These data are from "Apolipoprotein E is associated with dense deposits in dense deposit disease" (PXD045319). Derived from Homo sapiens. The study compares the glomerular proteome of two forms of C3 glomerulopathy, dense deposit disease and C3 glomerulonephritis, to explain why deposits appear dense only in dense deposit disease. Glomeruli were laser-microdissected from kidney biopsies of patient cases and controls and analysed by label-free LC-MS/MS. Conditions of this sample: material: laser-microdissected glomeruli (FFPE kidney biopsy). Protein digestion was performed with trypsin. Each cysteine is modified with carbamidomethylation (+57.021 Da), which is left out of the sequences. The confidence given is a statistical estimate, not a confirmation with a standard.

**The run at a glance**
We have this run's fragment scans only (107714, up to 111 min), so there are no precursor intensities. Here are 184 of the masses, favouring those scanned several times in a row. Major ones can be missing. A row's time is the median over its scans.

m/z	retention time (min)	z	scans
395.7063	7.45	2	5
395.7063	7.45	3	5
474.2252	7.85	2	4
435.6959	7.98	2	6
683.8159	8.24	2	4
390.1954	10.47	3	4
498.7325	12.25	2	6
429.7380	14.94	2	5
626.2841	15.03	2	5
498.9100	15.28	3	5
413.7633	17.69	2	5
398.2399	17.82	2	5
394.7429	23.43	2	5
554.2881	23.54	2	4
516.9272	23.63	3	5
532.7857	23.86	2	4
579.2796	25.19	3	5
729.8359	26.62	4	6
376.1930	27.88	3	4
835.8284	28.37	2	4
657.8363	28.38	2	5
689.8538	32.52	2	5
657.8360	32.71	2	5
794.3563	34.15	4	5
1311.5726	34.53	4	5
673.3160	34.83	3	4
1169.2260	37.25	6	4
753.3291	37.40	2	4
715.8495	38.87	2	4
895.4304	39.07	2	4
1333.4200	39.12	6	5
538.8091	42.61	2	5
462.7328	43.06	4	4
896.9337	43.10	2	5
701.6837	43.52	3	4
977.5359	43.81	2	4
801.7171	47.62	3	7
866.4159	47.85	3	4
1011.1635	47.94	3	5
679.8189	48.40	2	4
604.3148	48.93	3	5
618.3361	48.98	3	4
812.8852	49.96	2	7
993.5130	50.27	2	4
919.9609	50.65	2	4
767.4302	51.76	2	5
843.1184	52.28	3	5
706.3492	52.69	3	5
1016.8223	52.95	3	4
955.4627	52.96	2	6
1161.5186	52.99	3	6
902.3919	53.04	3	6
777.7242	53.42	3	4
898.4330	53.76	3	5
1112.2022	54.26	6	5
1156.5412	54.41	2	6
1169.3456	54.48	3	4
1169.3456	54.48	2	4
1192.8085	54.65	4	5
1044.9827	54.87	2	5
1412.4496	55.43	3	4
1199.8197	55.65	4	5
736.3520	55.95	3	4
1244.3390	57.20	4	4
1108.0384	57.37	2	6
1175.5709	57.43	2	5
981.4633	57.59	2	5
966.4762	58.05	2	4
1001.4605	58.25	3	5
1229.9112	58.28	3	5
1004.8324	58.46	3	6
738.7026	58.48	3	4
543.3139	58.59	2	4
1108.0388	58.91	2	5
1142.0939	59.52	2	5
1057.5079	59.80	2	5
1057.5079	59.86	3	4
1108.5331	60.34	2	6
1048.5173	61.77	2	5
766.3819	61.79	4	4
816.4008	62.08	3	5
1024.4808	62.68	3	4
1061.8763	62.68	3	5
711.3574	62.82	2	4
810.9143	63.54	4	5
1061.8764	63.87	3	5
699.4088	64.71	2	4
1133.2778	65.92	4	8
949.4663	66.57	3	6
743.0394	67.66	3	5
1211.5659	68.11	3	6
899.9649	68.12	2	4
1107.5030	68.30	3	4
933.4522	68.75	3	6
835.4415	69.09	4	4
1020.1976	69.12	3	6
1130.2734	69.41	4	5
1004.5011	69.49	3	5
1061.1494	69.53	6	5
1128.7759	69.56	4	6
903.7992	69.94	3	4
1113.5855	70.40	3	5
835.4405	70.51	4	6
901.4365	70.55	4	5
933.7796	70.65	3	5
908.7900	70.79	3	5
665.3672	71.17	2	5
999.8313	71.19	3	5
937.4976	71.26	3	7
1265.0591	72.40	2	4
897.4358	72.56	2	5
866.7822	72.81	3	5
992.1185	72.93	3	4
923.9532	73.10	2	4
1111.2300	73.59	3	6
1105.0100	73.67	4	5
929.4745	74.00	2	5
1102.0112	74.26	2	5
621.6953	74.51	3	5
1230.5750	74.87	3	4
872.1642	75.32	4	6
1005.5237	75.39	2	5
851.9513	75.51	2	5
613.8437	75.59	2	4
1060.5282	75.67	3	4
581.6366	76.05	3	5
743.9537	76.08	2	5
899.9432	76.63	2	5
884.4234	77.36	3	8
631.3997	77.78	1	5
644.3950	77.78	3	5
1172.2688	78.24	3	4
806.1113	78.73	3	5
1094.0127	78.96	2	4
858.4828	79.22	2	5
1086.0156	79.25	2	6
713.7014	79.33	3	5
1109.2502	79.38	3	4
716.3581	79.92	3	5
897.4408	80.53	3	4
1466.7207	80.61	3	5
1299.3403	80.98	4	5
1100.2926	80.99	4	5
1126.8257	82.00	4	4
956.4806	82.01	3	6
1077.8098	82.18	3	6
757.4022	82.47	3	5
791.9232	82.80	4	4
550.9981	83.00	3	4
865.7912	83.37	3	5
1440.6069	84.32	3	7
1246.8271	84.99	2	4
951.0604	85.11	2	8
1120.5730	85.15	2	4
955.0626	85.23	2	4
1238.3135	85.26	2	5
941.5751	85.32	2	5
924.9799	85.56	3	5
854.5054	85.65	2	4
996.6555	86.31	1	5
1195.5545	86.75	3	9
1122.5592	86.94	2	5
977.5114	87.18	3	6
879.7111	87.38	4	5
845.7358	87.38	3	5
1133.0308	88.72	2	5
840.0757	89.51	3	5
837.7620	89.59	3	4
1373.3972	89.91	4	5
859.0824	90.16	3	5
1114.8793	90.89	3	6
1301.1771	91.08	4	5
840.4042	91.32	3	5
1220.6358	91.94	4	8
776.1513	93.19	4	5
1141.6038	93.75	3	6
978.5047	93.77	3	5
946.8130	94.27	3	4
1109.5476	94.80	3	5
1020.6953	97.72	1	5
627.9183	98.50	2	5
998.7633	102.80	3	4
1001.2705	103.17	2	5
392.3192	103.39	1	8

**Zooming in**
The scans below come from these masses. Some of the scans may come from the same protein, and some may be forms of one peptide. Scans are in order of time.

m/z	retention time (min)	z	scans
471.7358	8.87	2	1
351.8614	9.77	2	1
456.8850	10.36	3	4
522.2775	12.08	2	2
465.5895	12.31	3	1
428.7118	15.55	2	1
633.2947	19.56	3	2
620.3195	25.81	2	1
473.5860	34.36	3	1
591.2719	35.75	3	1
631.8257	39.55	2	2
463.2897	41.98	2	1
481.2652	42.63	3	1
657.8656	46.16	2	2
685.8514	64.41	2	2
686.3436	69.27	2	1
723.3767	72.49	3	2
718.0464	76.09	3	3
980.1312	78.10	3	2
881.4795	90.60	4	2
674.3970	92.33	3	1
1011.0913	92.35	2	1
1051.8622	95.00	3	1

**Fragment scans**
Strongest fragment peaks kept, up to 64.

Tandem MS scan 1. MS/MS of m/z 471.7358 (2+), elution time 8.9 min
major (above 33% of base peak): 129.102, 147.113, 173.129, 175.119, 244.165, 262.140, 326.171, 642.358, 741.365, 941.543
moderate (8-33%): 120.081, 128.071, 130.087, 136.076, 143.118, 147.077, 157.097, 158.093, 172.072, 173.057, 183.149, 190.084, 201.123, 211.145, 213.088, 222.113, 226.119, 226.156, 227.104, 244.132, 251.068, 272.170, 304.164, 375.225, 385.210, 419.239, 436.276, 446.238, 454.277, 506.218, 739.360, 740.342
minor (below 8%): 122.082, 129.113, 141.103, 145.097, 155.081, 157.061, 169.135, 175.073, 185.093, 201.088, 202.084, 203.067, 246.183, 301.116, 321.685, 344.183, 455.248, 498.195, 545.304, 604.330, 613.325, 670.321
Rank 1: DGQPVSSPR
Posterior probability: 99%
Source protein: Papilin (PAPLN, O95428)
Assignments: 642.358 y6, 175.119 y1, 446.238 y4, 272.170 y2, 173.057 b2, 158.093 y1-NH3, 301.116 b3, 129.113 R immonium, 545.304 y5, 321.685 y6++

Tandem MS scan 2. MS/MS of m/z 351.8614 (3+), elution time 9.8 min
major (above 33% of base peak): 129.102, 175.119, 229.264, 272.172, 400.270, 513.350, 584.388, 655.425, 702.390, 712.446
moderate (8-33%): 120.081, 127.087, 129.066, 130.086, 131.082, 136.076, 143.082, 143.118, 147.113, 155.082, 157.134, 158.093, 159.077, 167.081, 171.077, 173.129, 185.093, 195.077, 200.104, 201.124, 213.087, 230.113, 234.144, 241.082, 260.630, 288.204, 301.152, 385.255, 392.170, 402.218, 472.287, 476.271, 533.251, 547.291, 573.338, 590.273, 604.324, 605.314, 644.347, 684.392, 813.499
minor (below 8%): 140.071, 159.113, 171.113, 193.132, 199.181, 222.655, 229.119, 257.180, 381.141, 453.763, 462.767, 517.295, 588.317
Rank 1: EE(-h2o)TGAALKPR
Posterior probability: 45%
Next best: EET(-h2o)GAALKPR (35%); E(-h2o)ETGAALKPR (5%)
The doubt is over which residue is modified.
Source protein: Collagen alpha-1(XVIII) chain (COL18A1, P39060)
Assignments for the first candidate: 584.388 y5, 712.446 y7, 272.172 y2, 175.119 y1, 513.350 y4, 400.270 y3, 655.425 y6, 813.499 y8, 159.077 TG internal, 129.066 GA internal, 241.082 b2, 213.087 a2, 230.113 TGA internal, 200.104 GAA internal, 143.082 AA internal, 158.093 y1-NH3, 131.082 TG-CO internal, 301.152 TGAA internal, 462.767 y9++, 381.141 b4-H2O, 453.763 y9-H2O++, 257.180 y4++

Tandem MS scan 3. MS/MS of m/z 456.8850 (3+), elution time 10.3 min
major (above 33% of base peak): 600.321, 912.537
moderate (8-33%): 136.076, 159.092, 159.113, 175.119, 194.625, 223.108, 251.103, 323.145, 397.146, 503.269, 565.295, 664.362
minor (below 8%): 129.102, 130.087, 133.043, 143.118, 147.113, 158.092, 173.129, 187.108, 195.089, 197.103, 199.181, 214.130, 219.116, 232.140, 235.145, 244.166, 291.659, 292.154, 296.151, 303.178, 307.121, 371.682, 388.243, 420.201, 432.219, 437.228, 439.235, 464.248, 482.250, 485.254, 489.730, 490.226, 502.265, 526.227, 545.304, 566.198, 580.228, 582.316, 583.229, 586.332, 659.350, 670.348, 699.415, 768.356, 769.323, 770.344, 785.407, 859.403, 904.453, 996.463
Rank 1: SVWHGSDPN(deam)GRR
Posterior probability: 90%
Next best: SVWHGSDPNGR(cit)R (10%)
The doubt is over which residue is modified.
Source protein: Collagen alpha-1(XVIII) chain (COL18A1, P39060)
Assignments for the first candidate: 600.321 y5, 503.269 y4, 159.092 W immonium, 397.146 HGSD internal, 194.625 y3++, 175.119 y1, 159.113 a2, 996.463 y9, 859.403 y8, 769.323 b7, 292.154 y5-NH3++, 158.092 y1-NH3, 490.226 y9-NH3++, 489.730 y9-H2O++, 187.108 b2, 388.243 y3

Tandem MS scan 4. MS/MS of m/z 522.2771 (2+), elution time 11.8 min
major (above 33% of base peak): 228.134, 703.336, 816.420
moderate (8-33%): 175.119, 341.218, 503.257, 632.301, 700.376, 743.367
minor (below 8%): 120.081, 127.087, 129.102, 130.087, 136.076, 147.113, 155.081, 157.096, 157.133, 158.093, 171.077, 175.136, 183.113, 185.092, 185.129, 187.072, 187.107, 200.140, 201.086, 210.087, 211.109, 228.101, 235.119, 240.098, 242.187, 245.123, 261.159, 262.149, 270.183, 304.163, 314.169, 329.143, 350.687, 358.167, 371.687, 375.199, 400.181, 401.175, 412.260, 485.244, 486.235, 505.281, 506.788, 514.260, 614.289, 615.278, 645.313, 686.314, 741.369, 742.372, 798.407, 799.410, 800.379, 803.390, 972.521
Rank 1: AK(fo)LAEQAER
Posterior probability: 90%
Source protein: 14-3-3 protein zeta/delta (YWHAZ, P63104) (or a close relative)
Assignments: 816.420 y7, 703.336 y6, 228.134 b2, 632.301 y5, 175.119 y1, 503.257 y4, 341.218 b3, 242.187 K(fo)L-CO internal, 375.199 y3, 200.140 a2, 686.314 y6-NH3, 185.129 LA internal, 211.109 b2-NH3, 614.289 y5-H2O, 304.163 y2, 486.235 y4-NH3, 270.183 K(fo)L internal, 972.521 y8, 798.407 y7-H2O, 158.093 y1-NH3, 485.244 y4-H2O, 615.278 y5-NH3, 201.086 AE internal, 262.149 b5-H2O++, 329.143 AEQ internal, 157.133 LA-CO internal, 400.181 AEQA internal, 412.260 b4, 314.169 LAE internal

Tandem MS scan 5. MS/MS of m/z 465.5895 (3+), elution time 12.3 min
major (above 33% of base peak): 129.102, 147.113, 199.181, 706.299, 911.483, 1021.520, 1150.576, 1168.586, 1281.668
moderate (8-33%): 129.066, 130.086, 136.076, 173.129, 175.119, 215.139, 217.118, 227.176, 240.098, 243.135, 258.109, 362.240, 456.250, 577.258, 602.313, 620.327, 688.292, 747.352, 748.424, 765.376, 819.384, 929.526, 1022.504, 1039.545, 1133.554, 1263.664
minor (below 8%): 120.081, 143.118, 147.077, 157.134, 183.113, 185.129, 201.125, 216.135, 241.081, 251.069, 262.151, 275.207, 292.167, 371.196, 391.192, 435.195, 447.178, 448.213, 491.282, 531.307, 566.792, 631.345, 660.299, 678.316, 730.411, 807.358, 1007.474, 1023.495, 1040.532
Rank 1: LLEQYKEESKK
Posterior probability: 99%
Source protein: Heterogeneous nuclear ribonucleoprotein U (HNRNPU, Q00839)
Assignments: 199.181 a2, 1150.576 y9-H2O, 129.102 y1-H2O, 1281.668 y10, 1168.586 y9, 911.483 y7, 147.113 y1, 130.086 y1-NH3, 227.176 b2, 1039.545 y8, 136.076 Y immonium, 620.327 y5, 748.424 y6, 215.139 LE-CO internal, 243.135 LE internal, 1263.664 y10-H2O, 258.109 EQ internal, 362.240 y3, 602.313 y5-H2O, 240.098 EQ-H2O internal, 456.250 y7++, 730.411 y6-H2O, 371.196 LEQ internal, 292.167 YK internal, 491.282 y4, 216.135 SK internal, 275.207 y2

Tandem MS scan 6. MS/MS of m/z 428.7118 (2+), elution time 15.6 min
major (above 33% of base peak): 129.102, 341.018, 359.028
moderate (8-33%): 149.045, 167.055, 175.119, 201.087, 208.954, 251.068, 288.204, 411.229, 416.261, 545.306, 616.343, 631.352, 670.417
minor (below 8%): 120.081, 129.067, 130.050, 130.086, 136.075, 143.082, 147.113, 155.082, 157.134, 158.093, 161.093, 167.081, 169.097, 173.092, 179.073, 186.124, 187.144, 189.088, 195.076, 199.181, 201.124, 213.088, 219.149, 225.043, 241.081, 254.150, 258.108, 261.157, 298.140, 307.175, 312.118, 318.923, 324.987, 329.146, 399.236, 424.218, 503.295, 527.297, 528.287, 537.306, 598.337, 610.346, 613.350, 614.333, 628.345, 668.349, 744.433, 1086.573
Rank 1: (pyro)-QEAEQLR
Posterior probability: 99%
Source protein: Guanine nucleotide-binding protein G(I)/G(S)/G(T) subunit beta-2 (GNB2, P62879) (or a close relative)
Assignments: 175.119 y1, 416.261 y3, 616.343 y5, 545.306 y4, 288.204 y2, 241.081 b2, 527.297 y4-H2O, 399.236 y3-NH3, 213.088 a2, 158.093 y1-NH3, 312.118 b3, 329.146 AEQ internal

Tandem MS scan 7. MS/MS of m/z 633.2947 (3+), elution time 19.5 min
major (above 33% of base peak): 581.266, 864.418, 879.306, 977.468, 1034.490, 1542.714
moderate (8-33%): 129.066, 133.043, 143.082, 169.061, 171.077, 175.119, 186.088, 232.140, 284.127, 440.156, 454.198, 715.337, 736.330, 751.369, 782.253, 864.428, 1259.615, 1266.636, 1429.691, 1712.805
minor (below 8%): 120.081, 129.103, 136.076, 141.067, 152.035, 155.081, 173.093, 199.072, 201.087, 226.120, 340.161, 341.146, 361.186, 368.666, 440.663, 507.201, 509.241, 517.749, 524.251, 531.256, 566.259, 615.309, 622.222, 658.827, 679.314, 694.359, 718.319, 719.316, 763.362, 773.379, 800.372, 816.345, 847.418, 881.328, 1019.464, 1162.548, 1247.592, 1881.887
Rank 1: GQP(ox)GP(ox)P(ox)GPQGP(ox)P(ox)GIGYEGR
Posterior probability: 65%
Source protein: Collagen alpha-1(XVIII) chain (COL18A1, P39060), if the peptide is right
Assignments: 1542.714 y15, 977.468 y9, 581.266 y5, 1034.490 y10, 864.418 y8, 186.088 b2, 232.140 y2, 169.061 b2-NH3, 171.077 P(ox)G internal, 751.369 y7, 1259.615 y12, 1429.691 y14, 736.330 b8, 143.082 P(ox)G-CO internal, 1712.805 y17, 175.119 y1, 715.337 y14++, 284.127 P(ox)GP(ox) internal, 226.120 PQ internal, 136.076 Y immonium, 509.241 y10-NH3++, 361.186 y3, 694.359 y6, 800.372 y16++, 155.081 GP internal, 763.362 y15-NH3++, 524.251 y4, 566.259 P(ox)P(ox)GPQG internal, 517.749 y10++, 658.827 y13++, 718.319 b8-H2O, 340.161 GPQG internal, 341.146 GP(ox)P(ox)G internal, 1162.548 y11

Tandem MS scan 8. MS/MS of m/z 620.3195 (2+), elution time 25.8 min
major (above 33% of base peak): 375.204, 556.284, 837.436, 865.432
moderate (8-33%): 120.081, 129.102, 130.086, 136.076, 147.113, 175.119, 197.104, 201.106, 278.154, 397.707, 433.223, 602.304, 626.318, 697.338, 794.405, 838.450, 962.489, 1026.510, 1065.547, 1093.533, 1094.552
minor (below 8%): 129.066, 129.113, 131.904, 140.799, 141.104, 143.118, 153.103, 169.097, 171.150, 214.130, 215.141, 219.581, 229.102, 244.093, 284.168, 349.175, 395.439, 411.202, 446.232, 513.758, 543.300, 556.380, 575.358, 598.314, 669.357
Rank 1: GRPWEAPAPMK
Posterior probability: 99%
Source protein: Filamin-binding LIM protein 1 (FBLIM1, Q8WUP2)
Assignments: 865.432 b8, 837.436 a8, 375.204 y3, 147.113 y1, 129.102 y1-H2O, 697.338 b6, 130.086 y1-NH3, 1093.533 b10, 278.154 y2, 201.106 PM-CO internal, 397.707 b7++, 197.104 b2-NH3, 433.223 b8++, 794.405 b7, 1026.510 y9, 962.489 b9, 214.130 b2, 229.102 PM internal, 543.300 y5, 349.175 b6++, 169.097 AP internal, 513.758 y9++, 129.113 R immonium, 141.104 AP-CO internal

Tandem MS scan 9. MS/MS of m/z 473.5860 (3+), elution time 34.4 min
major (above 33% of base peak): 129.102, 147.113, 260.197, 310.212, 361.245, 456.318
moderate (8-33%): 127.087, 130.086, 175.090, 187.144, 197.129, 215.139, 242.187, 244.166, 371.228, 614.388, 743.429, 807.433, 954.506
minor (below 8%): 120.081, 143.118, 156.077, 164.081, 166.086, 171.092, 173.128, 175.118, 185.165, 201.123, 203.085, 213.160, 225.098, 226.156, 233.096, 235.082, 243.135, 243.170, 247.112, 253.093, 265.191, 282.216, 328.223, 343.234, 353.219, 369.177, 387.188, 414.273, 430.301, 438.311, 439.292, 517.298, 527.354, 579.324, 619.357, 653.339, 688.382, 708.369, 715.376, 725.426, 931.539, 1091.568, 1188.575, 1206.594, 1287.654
Rank 1: LVS(fo)HFVEEFKR
Posterior probability: 40%
Source protein: Heat shock 70 kDa protein 1-like (HSPA1L, P34931), if the peptide is right
Assignments: 954.506 y7, 807.433 y6, 185.165 a2, 708.369 y5, 1091.568 y8, 1206.594 y9, 120.081 F immonium, 1188.575 y9-H2O, 175.118 y1, 579.324 y4, 1287.654 y10-H2O, 653.339 y10++, 213.160 b2

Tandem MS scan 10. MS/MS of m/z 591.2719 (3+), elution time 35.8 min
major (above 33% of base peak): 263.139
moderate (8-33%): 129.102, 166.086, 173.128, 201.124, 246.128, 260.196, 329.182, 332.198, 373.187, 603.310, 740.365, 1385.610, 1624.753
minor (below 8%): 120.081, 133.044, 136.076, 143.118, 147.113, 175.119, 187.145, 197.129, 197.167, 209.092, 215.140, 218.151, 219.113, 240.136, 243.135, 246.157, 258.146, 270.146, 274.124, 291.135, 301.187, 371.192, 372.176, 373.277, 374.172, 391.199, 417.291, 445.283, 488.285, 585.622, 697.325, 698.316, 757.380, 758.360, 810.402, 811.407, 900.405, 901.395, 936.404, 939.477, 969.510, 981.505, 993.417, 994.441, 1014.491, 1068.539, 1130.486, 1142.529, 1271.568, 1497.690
Rank 1: CLLPSAHGSCADWAAR
Posterior probability: 90%
Source protein: Papilin (PAPLN, O95428)
Assignments: 1385.610 y13, 246.128 a2, 1130.486 y10, 175.119 y1, 246.157 y2, 993.417 y9, 274.124 b2, 133.044 a1, 936.404 y8
Likely co-fragmented peptide: KQELEEICHDLEAR [z=3] - 488.285 y4, 603.310 y5, 757.380 b6, 900.405 y7, 1142.529 y9, 1271.568 y10

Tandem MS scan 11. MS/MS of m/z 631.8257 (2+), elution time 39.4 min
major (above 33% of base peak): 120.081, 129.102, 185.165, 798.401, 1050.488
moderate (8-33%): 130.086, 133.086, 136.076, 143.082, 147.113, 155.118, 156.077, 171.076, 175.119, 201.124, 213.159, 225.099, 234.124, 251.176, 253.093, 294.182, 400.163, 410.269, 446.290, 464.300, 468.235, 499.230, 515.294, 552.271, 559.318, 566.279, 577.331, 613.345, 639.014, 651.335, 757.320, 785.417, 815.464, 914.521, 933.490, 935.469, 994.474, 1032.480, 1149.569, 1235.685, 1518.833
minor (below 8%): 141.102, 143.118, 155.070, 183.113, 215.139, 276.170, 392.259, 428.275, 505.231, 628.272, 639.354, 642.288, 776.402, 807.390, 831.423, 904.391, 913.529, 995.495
Rank 1: LVS(fo)HFVEEFK
Posterior probability: 90%
Source protein: Heat shock 70 kDa protein 1-like (HSPA1L, P34931)
Assignments: 1050.488 y8, 185.165 a2, 798.401 y6, 120.081 F immonium, 129.102 y1-H2O, 147.113 y1, 294.182 y2, 1032.480 y8-H2O, 225.099 S(fo)H-CO internal, 130.086 y1-NH3, 935.469 y7, 213.159 b2, 566.279 y9-H2O++, 651.335 y5, 1149.569 y9, 468.235 y7++, 499.230 VS(fo)HF internal, 400.163 S(fo)HF internal, 253.093 S(fo)H internal, 552.271 y4, 276.170 y2-H2O, 505.231 FVEE internal

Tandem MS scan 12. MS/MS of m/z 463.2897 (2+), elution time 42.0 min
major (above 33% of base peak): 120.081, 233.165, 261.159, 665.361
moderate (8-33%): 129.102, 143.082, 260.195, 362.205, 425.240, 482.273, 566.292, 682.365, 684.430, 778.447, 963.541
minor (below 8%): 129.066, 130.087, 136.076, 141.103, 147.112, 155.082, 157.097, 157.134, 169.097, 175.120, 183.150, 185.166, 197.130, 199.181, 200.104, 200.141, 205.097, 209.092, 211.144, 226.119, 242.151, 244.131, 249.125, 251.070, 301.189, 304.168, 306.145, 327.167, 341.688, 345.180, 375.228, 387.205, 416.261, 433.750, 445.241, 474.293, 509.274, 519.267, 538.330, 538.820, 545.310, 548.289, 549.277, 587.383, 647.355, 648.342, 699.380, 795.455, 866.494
Rank 1: AAVPIVN(deam)LK
Posterior probability: 90%
Source protein: Collagen alpha-1(XVIII) chain (COL18A1, P39060)
Assignments: 684.430 y6, 129.102 y1-H2O, 143.082 b2, 260.195 y2, 147.112 y1, 242.151 b3, 474.293 y4, 130.087 y1-NH3, 587.383 y5, 375.228 y3

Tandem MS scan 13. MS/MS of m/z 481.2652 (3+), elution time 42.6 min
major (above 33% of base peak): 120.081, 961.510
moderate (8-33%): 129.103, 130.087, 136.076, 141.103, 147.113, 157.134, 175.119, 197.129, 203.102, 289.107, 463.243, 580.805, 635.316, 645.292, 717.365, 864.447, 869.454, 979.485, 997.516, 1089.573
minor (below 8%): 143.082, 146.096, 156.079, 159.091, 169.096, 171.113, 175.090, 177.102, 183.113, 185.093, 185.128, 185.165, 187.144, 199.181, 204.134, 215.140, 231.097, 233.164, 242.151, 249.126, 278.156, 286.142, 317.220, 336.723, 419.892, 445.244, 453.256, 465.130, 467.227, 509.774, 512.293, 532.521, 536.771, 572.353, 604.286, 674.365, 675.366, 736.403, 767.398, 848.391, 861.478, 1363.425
Rank 1: ALPAASTILHYER
Posterior probability: 99%
Source protein: Papilin (PAPLN, O95428)
Assignments: 157.134 a2, 175.119 y1, 136.076 Y immonium, 1089.573 y9, 580.805 y10++, 717.365 y5, 185.128 b2, 604.286 y4, 419.892 y11+++, 467.227 y3, 509.774 y8++, 536.771 y9-NH3++

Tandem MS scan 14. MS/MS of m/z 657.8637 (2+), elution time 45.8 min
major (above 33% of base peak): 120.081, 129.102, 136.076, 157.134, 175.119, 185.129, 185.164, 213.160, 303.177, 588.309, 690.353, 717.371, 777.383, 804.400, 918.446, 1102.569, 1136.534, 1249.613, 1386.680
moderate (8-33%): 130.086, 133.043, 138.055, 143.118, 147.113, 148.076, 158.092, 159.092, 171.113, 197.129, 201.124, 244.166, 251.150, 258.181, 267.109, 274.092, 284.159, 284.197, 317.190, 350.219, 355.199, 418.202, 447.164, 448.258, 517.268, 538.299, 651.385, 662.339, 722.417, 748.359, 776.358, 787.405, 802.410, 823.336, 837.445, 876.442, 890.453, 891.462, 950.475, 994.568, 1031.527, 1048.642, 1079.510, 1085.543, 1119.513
Rank 1: LVALNSPLSGGMR
Posterior probability: 99%
Source protein: Collagen alpha-1(XVIII) chain (COL18A1, P39060)
Assignments: 918.446 y9, 1102.569 y11, 717.371 y7, 804.400 y8, 175.119 y1, 213.160 b2, 185.164 a2, 284.197 b3, 1031.527 y10, 158.092 y1-NH3, 1085.543 y11-NH3, 355.199 PLSG internal

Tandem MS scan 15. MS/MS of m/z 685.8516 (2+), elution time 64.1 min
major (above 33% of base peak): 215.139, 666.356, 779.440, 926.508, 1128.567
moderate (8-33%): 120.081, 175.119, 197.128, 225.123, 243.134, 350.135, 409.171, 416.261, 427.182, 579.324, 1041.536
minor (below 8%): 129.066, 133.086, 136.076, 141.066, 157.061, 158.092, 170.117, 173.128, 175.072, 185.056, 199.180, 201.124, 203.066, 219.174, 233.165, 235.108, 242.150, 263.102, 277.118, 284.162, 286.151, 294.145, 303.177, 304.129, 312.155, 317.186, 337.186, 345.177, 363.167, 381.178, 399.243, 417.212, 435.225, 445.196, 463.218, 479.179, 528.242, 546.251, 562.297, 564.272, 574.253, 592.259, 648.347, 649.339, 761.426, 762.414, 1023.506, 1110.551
Rank 1: ELSDFISYLQR
Posterior probability: 99%
Source protein: Protein disulfide-isomerase A3 (PDIA3, P30101)
Assignments: 666.356 y5, 1128.567 y9, 779.440 y6, 215.139 a2, 926.508 y7, 1041.536 y8, 427.182 b4-H2O, 120.081 F immonium, 579.324 y4, 225.123 b2-H2O, 175.119 y1, 243.134 b2, 416.261 y3, 350.135 SDF internal, 312.155 b3-H2O, 203.066 SD internal, 303.177 y2, 1110.551 y9-H2O, 574.253 b5-H2O, 286.151 y2-NH3, 592.259 b5, 445.196 b4, 235.108 DF-CO internal, 263.102 DF internal, 201.124 LS internal, 463.218 LSDF internal, 242.150 LQ internal, 136.076 Y immonium, 185.056 SD-H2O internal, 762.414 y6-NH3, 175.072 SD-CO internal, 648.347 y5-H2O, 562.297 y4-NH3, 158.092 y1-NH3, 173.128 LS-CO internal, 761.426 y6-H2O

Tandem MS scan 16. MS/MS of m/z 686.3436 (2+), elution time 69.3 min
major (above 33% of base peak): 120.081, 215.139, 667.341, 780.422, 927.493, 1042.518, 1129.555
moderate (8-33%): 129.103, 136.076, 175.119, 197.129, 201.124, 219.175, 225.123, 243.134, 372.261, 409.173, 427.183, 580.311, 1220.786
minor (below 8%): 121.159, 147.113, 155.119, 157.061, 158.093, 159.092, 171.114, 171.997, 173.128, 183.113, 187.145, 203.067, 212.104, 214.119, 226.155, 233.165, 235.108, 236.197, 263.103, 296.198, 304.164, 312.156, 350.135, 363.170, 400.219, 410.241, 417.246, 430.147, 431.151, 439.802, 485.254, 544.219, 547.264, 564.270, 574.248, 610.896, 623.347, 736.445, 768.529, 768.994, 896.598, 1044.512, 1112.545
Compared with scan 15, the neutral mass is about 0.98 Da heavier. The peaks in common include scan 15's b2 and y1. Moved by the same mass: that scan's y2 to 304.164, y3 to 417.246, y4 to 580.311, y5 to 667.341, y6 to 780.422.
Rank 1: ELSDFISYLQ(deam)R
Posterior probability: 99%
Source protein: Protein disulfide-isomerase A3 (PDIA3, P30101)
Assignments: 667.341 y5, 1129.555 y9, 215.139 a2, 780.422 y6, 927.493 y7, 1042.518 y8, 120.081 F immonium, 427.183 b4-H2O, 175.119 y1, 225.123 b2-H2O, 580.311 y4, 243.134 b2, 201.124 LS internal, 136.076 Y immonium, 203.067 SD internal, 312.156 b3-H2O, 417.246 y3, 574.248 b5-H2O, 173.128 LS-CO internal, 235.108 DF-CO internal, 350.135 SDF internal, 263.103 DF internal, 183.113 LS-H2O internal, 304.164 y2, 400.219 y3-NH3, 158.093 y1-NH3

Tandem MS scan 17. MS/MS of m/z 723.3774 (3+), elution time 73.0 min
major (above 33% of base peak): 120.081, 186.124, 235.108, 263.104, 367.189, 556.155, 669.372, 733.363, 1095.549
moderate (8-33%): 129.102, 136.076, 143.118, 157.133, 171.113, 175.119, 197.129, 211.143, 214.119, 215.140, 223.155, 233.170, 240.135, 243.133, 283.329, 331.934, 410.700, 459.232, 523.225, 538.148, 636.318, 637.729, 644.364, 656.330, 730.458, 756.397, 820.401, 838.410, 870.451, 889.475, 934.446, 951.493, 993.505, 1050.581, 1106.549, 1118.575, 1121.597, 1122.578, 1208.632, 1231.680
Rank 1: DFQ(deam)PVLHLVALNSPLSGGM(ox)R
Posterior probability: 75%
Source protein: Collagen alpha-1(XVIII) chain (COL18A1, P39060), if the peptide is right
Assignments: 235.108 a2, 733.363 y7, 669.372 y7-CH4SO, 120.081 F immonium, 367.189 y7++, 263.104 b2, 523.225 y5, 459.232 y5-CH4SO, 870.451 y9-CH4SO, 143.118 VA-CO internal, 1121.597 b10, 820.401 y8, 636.318 y6, 175.119 y1, 1050.581 b9, 756.397 y8-CH4SO, 838.410 b7, 951.493 b8, 934.446 y9, 171.113 VA internal, 410.700 y8++, 197.129 PV internal, 1118.575 y11, 211.143 PL internal

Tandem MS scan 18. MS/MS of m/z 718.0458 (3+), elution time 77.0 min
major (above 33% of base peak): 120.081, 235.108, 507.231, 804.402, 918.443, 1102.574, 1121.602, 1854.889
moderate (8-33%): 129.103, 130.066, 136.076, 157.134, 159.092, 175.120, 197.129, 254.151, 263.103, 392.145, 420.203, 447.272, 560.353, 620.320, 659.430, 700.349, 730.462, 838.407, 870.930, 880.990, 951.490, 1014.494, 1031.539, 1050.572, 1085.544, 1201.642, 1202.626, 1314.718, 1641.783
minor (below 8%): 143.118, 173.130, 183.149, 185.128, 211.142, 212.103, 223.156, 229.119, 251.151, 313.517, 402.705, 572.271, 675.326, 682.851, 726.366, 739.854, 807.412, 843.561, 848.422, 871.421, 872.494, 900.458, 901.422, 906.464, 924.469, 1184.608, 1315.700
Against scan 14, this peptide measures about 837.40 Da heavier. The peaks in common include that scan's y1, y8, y9, y10 and y11. Moved by the same mass: that scan's b2 to 1050.572 (b9 here), b3 to 1121.602 (b10 here).
Rank 1: DFQ(deam)PVLHLVALNSPLSGGMR
Posterior probability: 99%
Source protein: Collagen alpha-1(XVIII) chain (COL18A1, P39060)
Assignments: 235.108 a2, 918.443 y9, 804.402 y8, 1121.602 b10, 507.231 y5, 1102.574 y11, 120.081 F immonium, 263.103 b2, 620.320 y6, 838.407 b7, 951.490 b8, 560.353 PVLHL internal, 1050.572 b9, 1201.642 y12, 700.349 y7-NH3, 175.120 y1, 157.134 AL-CO internal, 1031.539 y10, 1085.544 y11-NH3, 1014.494 y10-NH3, 197.129 PV internal, 880.990 y17++, 392.145 b3, 420.203 y4, 447.272 PVLH internal, 1314.718 y13, 223.156 LH-CO internal, 251.151 LH internal, 901.422 y9-NH3, 1184.608 y12-NH3, 183.149 PL-CO internal, 185.128 AL internal, 872.494 y17-NH3++, 402.705 y8++, 211.142 PL internal

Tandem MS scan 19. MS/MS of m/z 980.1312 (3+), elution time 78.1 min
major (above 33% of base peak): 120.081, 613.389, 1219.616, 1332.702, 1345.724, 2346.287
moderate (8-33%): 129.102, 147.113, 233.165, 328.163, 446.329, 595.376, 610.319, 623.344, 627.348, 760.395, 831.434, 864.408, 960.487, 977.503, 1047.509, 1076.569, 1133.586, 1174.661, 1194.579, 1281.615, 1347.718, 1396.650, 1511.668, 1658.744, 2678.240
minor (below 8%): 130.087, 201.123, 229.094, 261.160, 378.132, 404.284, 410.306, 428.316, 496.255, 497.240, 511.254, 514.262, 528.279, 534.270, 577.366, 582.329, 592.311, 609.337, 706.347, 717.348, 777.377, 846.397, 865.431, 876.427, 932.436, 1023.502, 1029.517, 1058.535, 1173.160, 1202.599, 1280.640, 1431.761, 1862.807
Rank 1: FISDKDASIVGFFDDSFSEAHSEFLK
Posterior probability: 99%
Source protein: Protein disulfide-isomerase A3 (PDIA3, P30101)
Assignments: 120.081 F immonium, 1047.509 y9, 1511.668 y13, 760.395 y6, 1658.744 y14, 233.165 a2, 1194.579 y10, 1133.586 b11, 1281.615 y11, 977.503 b9, 1396.650 y12, 960.487 y8, 623.344 y5, 147.113 y1, 831.434 y7, 129.102 y1-H2O, 1076.569 b10, 864.408 b8, 2678.240 y24, 1862.807 y16, 261.160 b2, 706.347 b6, 1280.640 b12, 130.087 y1-NH3, 777.377 b7, 378.132 FDD internal, 846.397 b8-H2O, 1029.517 y9-H2O, 1058.535 b10-H2O
Likely co-fragmented peptide: ISVNNVLPVFDNLMQQK [z=2] - 201.123 b2, 528.279 b5, 534.270 y4, 627.348 b6, 876.427 y7, 1023.502 y8, 1219.616 y10, 1332.702 y11, 1431.761 y12

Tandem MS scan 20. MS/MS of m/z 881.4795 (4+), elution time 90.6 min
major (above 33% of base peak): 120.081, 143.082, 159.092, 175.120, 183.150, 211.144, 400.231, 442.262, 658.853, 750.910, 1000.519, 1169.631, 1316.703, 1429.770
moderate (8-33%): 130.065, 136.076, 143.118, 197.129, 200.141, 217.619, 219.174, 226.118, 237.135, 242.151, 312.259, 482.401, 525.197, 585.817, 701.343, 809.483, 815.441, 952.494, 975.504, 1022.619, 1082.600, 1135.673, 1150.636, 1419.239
Rank 1: AAVPIVNLKDELLFPSWEALFSGSEGPLK(me)PGAR
Posterior probability: 30%
Next best: AAVPIVNLKDELLFPSWEALFSGSE(me)GPLKPGAR (10%)
The doubt is over which residue is modified.
Source protein: Collagen alpha-1(XVIII) chain (COL18A1, P39060), if the peptide is right
Assignments for the first candidate: 120.081 F immonium, 1000.519 y19++, 1316.703 y13, 400.231 y4, 1429.770 y14, 1169.631 y12, 183.150 PI-CO internal, 211.144 PI internal, 175.120 y1, 750.910 y15++, 658.853 y13++, 143.082 b2, 159.092 W immonium, 815.441 y16++, 197.129 VP internal, 1082.600 y11, 242.151 b3, 226.118 PGA internal

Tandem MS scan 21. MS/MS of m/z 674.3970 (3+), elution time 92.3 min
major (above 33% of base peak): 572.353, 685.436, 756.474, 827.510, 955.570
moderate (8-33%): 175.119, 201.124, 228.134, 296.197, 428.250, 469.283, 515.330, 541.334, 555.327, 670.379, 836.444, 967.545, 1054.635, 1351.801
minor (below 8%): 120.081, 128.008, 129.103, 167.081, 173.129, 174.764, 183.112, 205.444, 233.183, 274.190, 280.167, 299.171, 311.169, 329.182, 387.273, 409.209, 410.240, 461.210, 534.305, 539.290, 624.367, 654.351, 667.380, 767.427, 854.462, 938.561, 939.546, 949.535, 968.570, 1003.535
Rank 1: ISLAGVEPSLVQAALGQLVR
Posterior probability: 99%
Source protein: Papilin (PAPLN, O95428)
Assignments: 572.353 y5, 955.570 y9, 827.510 y8, 756.474 y7, 685.436 y6, 1054.635 y10, 175.119 y1, 296.197 b3-H2O, 967.545 b10, 201.124 b2, 836.444 b9-H2O, 541.334 b6, 228.134 VQ internal, 670.379 b7, 428.250 SLVQ internal, 1351.801 y13, 515.330 y4, 555.327 y5-NH3, 274.190 y2, 949.535 b10-H2O, 854.462 b9, 939.546 a10, 299.171 VQA internal, 329.182 SLAG internal, 767.427 b8, 173.129 a2, 387.273 y3, 183.112 b2-H2O

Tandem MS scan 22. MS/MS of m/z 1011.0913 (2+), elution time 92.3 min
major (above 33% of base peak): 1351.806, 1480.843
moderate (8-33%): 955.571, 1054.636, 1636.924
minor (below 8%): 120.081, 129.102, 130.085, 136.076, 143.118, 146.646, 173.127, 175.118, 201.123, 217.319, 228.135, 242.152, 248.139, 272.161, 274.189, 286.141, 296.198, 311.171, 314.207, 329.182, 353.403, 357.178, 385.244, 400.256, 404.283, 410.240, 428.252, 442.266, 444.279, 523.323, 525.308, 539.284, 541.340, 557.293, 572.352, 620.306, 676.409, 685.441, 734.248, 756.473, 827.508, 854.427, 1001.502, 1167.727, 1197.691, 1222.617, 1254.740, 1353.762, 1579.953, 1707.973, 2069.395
Same neutral mass as scan 21, at another charge and at about the same time. Shared peaks include that scan's y2, y5, y6, y7, y8, y9, y10 and y13.
Rank 1: ISLAGVEPSLVQAALGQLVR
Posterior probability: 99%
Source protein: Papilin (PAPLN, O95428)
Assignments: 1351.806 y13, 1480.843 y14, 1636.924 y16, 955.571 y9, 1054.636 y10, 827.508 y8, 296.198 b3-H2O, 572.352 y5, 201.123 b2, 329.182 SLAG internal, 676.409 y13++, 228.135 VQ internal, 428.252 SLVQ internal, 1254.740 y12, 1167.727 y11, 685.441 y6, 756.473 y7, 1707.973 y17, 314.207 b3, 523.323 b6-H2O, 274.189 y2, 272.161 SLA internal, 442.266 b5, 541.340 b6, 385.244 b4, 357.178 AGVE internal, 173.127 a2, 286.141 GVE internal, 175.118 y1

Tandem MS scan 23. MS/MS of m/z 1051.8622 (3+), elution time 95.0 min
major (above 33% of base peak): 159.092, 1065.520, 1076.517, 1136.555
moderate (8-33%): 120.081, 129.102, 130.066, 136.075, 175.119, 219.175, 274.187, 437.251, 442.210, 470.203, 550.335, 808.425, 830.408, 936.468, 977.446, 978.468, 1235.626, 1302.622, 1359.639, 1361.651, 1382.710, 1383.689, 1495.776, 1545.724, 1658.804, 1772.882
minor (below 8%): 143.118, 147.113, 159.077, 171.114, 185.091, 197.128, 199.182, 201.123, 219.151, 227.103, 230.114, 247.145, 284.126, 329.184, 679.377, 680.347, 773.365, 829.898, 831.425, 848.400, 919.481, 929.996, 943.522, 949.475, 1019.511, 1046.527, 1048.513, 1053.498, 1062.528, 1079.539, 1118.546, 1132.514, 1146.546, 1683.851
Rank 1: (pyro)-QAMLGQVHEVPEGWLIFVAEQEELYVR
Posterior probability: 99%
Source protein: Collagen alpha-1(XVIII) chain (COL18A1, P39060)
Assignments: 1076.517 b10, 1136.555 y9, 159.092 W immonium, 1065.520 y8, 1658.804 b15, 175.119 y1, 120.081 F immonium, 1495.776 y12, 1545.724 b14, 1382.710 y11, 1359.639 b13, 808.425 y6, 1235.626 y10, 136.075 Y immonium, 936.468 y7, 437.251 y3, 1302.622 b12, 977.446 b9, 550.335 y4, 274.187 y2, 830.408 b8-H2O, 470.203 PEGW internal, 679.377 y5, 227.103 PE internal, 773.365 b14++, 284.126 PEG internal, 143.118 LG-CO internal, 171.114 LG internal, 829.898 b15++, 219.151 FV-CO internal, 848.400 b8, 197.128 VP internal, 1118.546 y9-H2O, 247.145 FV internal

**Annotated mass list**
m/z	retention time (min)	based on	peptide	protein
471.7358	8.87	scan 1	DGQPVSSPR	PAPLN
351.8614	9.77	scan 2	EE(-h2o)TGAALKPR (site uncertain)	COL18A1
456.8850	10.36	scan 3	SVWHGSDPN(deam)GRR (site uncertain)	COL18A1
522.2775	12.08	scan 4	AK(fo)LAEQAER	YWHAZ (or a close relative)
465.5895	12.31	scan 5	LLEQYKEESKK	HNRNPU
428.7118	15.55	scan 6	(pyro)-QEAEQLR	GNB2 (or a close relative)
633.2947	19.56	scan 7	GQP(ox)GP(ox)P(ox)GPQGP(ox)P(ox)GIGYEGR (uncertain)	COL18A1, if the peptide is right
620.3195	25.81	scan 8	GRPWEAPAPMK	FBLIM1
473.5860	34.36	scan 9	LVS(fo)HFVEEFKR (only a guess)	HSPA1L, if the peptide is right
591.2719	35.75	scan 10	CLLPSAHGSCADWAAR	PAPLN
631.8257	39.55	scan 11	LVS(fo)HFVEEFK	HSPA1L
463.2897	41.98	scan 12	AAVPIVN(deam)LK	COL18A1
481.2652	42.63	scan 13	ALPAASTILHYER	PAPLN
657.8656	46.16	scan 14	LVALNSPLSGGMR	COL18A1
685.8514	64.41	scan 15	ELSDFISYLQR	PDIA3
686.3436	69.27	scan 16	ELSDFISYLQ(deam)R	PDIA3
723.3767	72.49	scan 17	DFQ(deam)PVLHLVALNSPLSGGM(ox)R (uncertain)	COL18A1, if the peptide is right
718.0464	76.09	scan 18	DFQ(deam)PVLHLVALNSPLSGGMR	COL18A1
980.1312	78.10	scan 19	FISDKDASIVGFFDDSFSEAHSEFLK	PDIA3
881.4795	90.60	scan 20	AAVPIVNLKDELLFPSWEALFSGSEGPLK(me)PGAR (only a guess)	COL18A1, if the peptide is right
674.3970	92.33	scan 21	ISLAGVEPSLVQAALGQLVR	PAPLN
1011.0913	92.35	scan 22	ISLAGVEPSLVQAALGQLVR	PAPLN
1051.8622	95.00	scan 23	(pyro)-QAMLGQVHEVPEGWLIFVAEQEELYVR	COL18A1

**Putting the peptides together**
- Scans 1, 10, 13, 21 and 22: 4 peptides of Papilin (PAPLN, O95428). These scans cover residues 245-257, 754-769, 909-928 and 1080-1088 of its 1278 residues.
- Scans 2, 3, 12, 14, 18 and 23: 6 peptides of Collagen alpha-1(XVIII) chain (COL18A1, P39060). These scans cover residues 679-688, 1452-1478, 1576-1595, 1638-1646 and 1689-1700 of its 1754 residues. Scans 7, 17 and 20 may belong here too.
- Scans 15, 16 and 19: 2 peptides of Protein disulfide-isomerase A3 (PDIA3, P30101). These scans cover residues 148-173 and 472-482 of its 505 residues.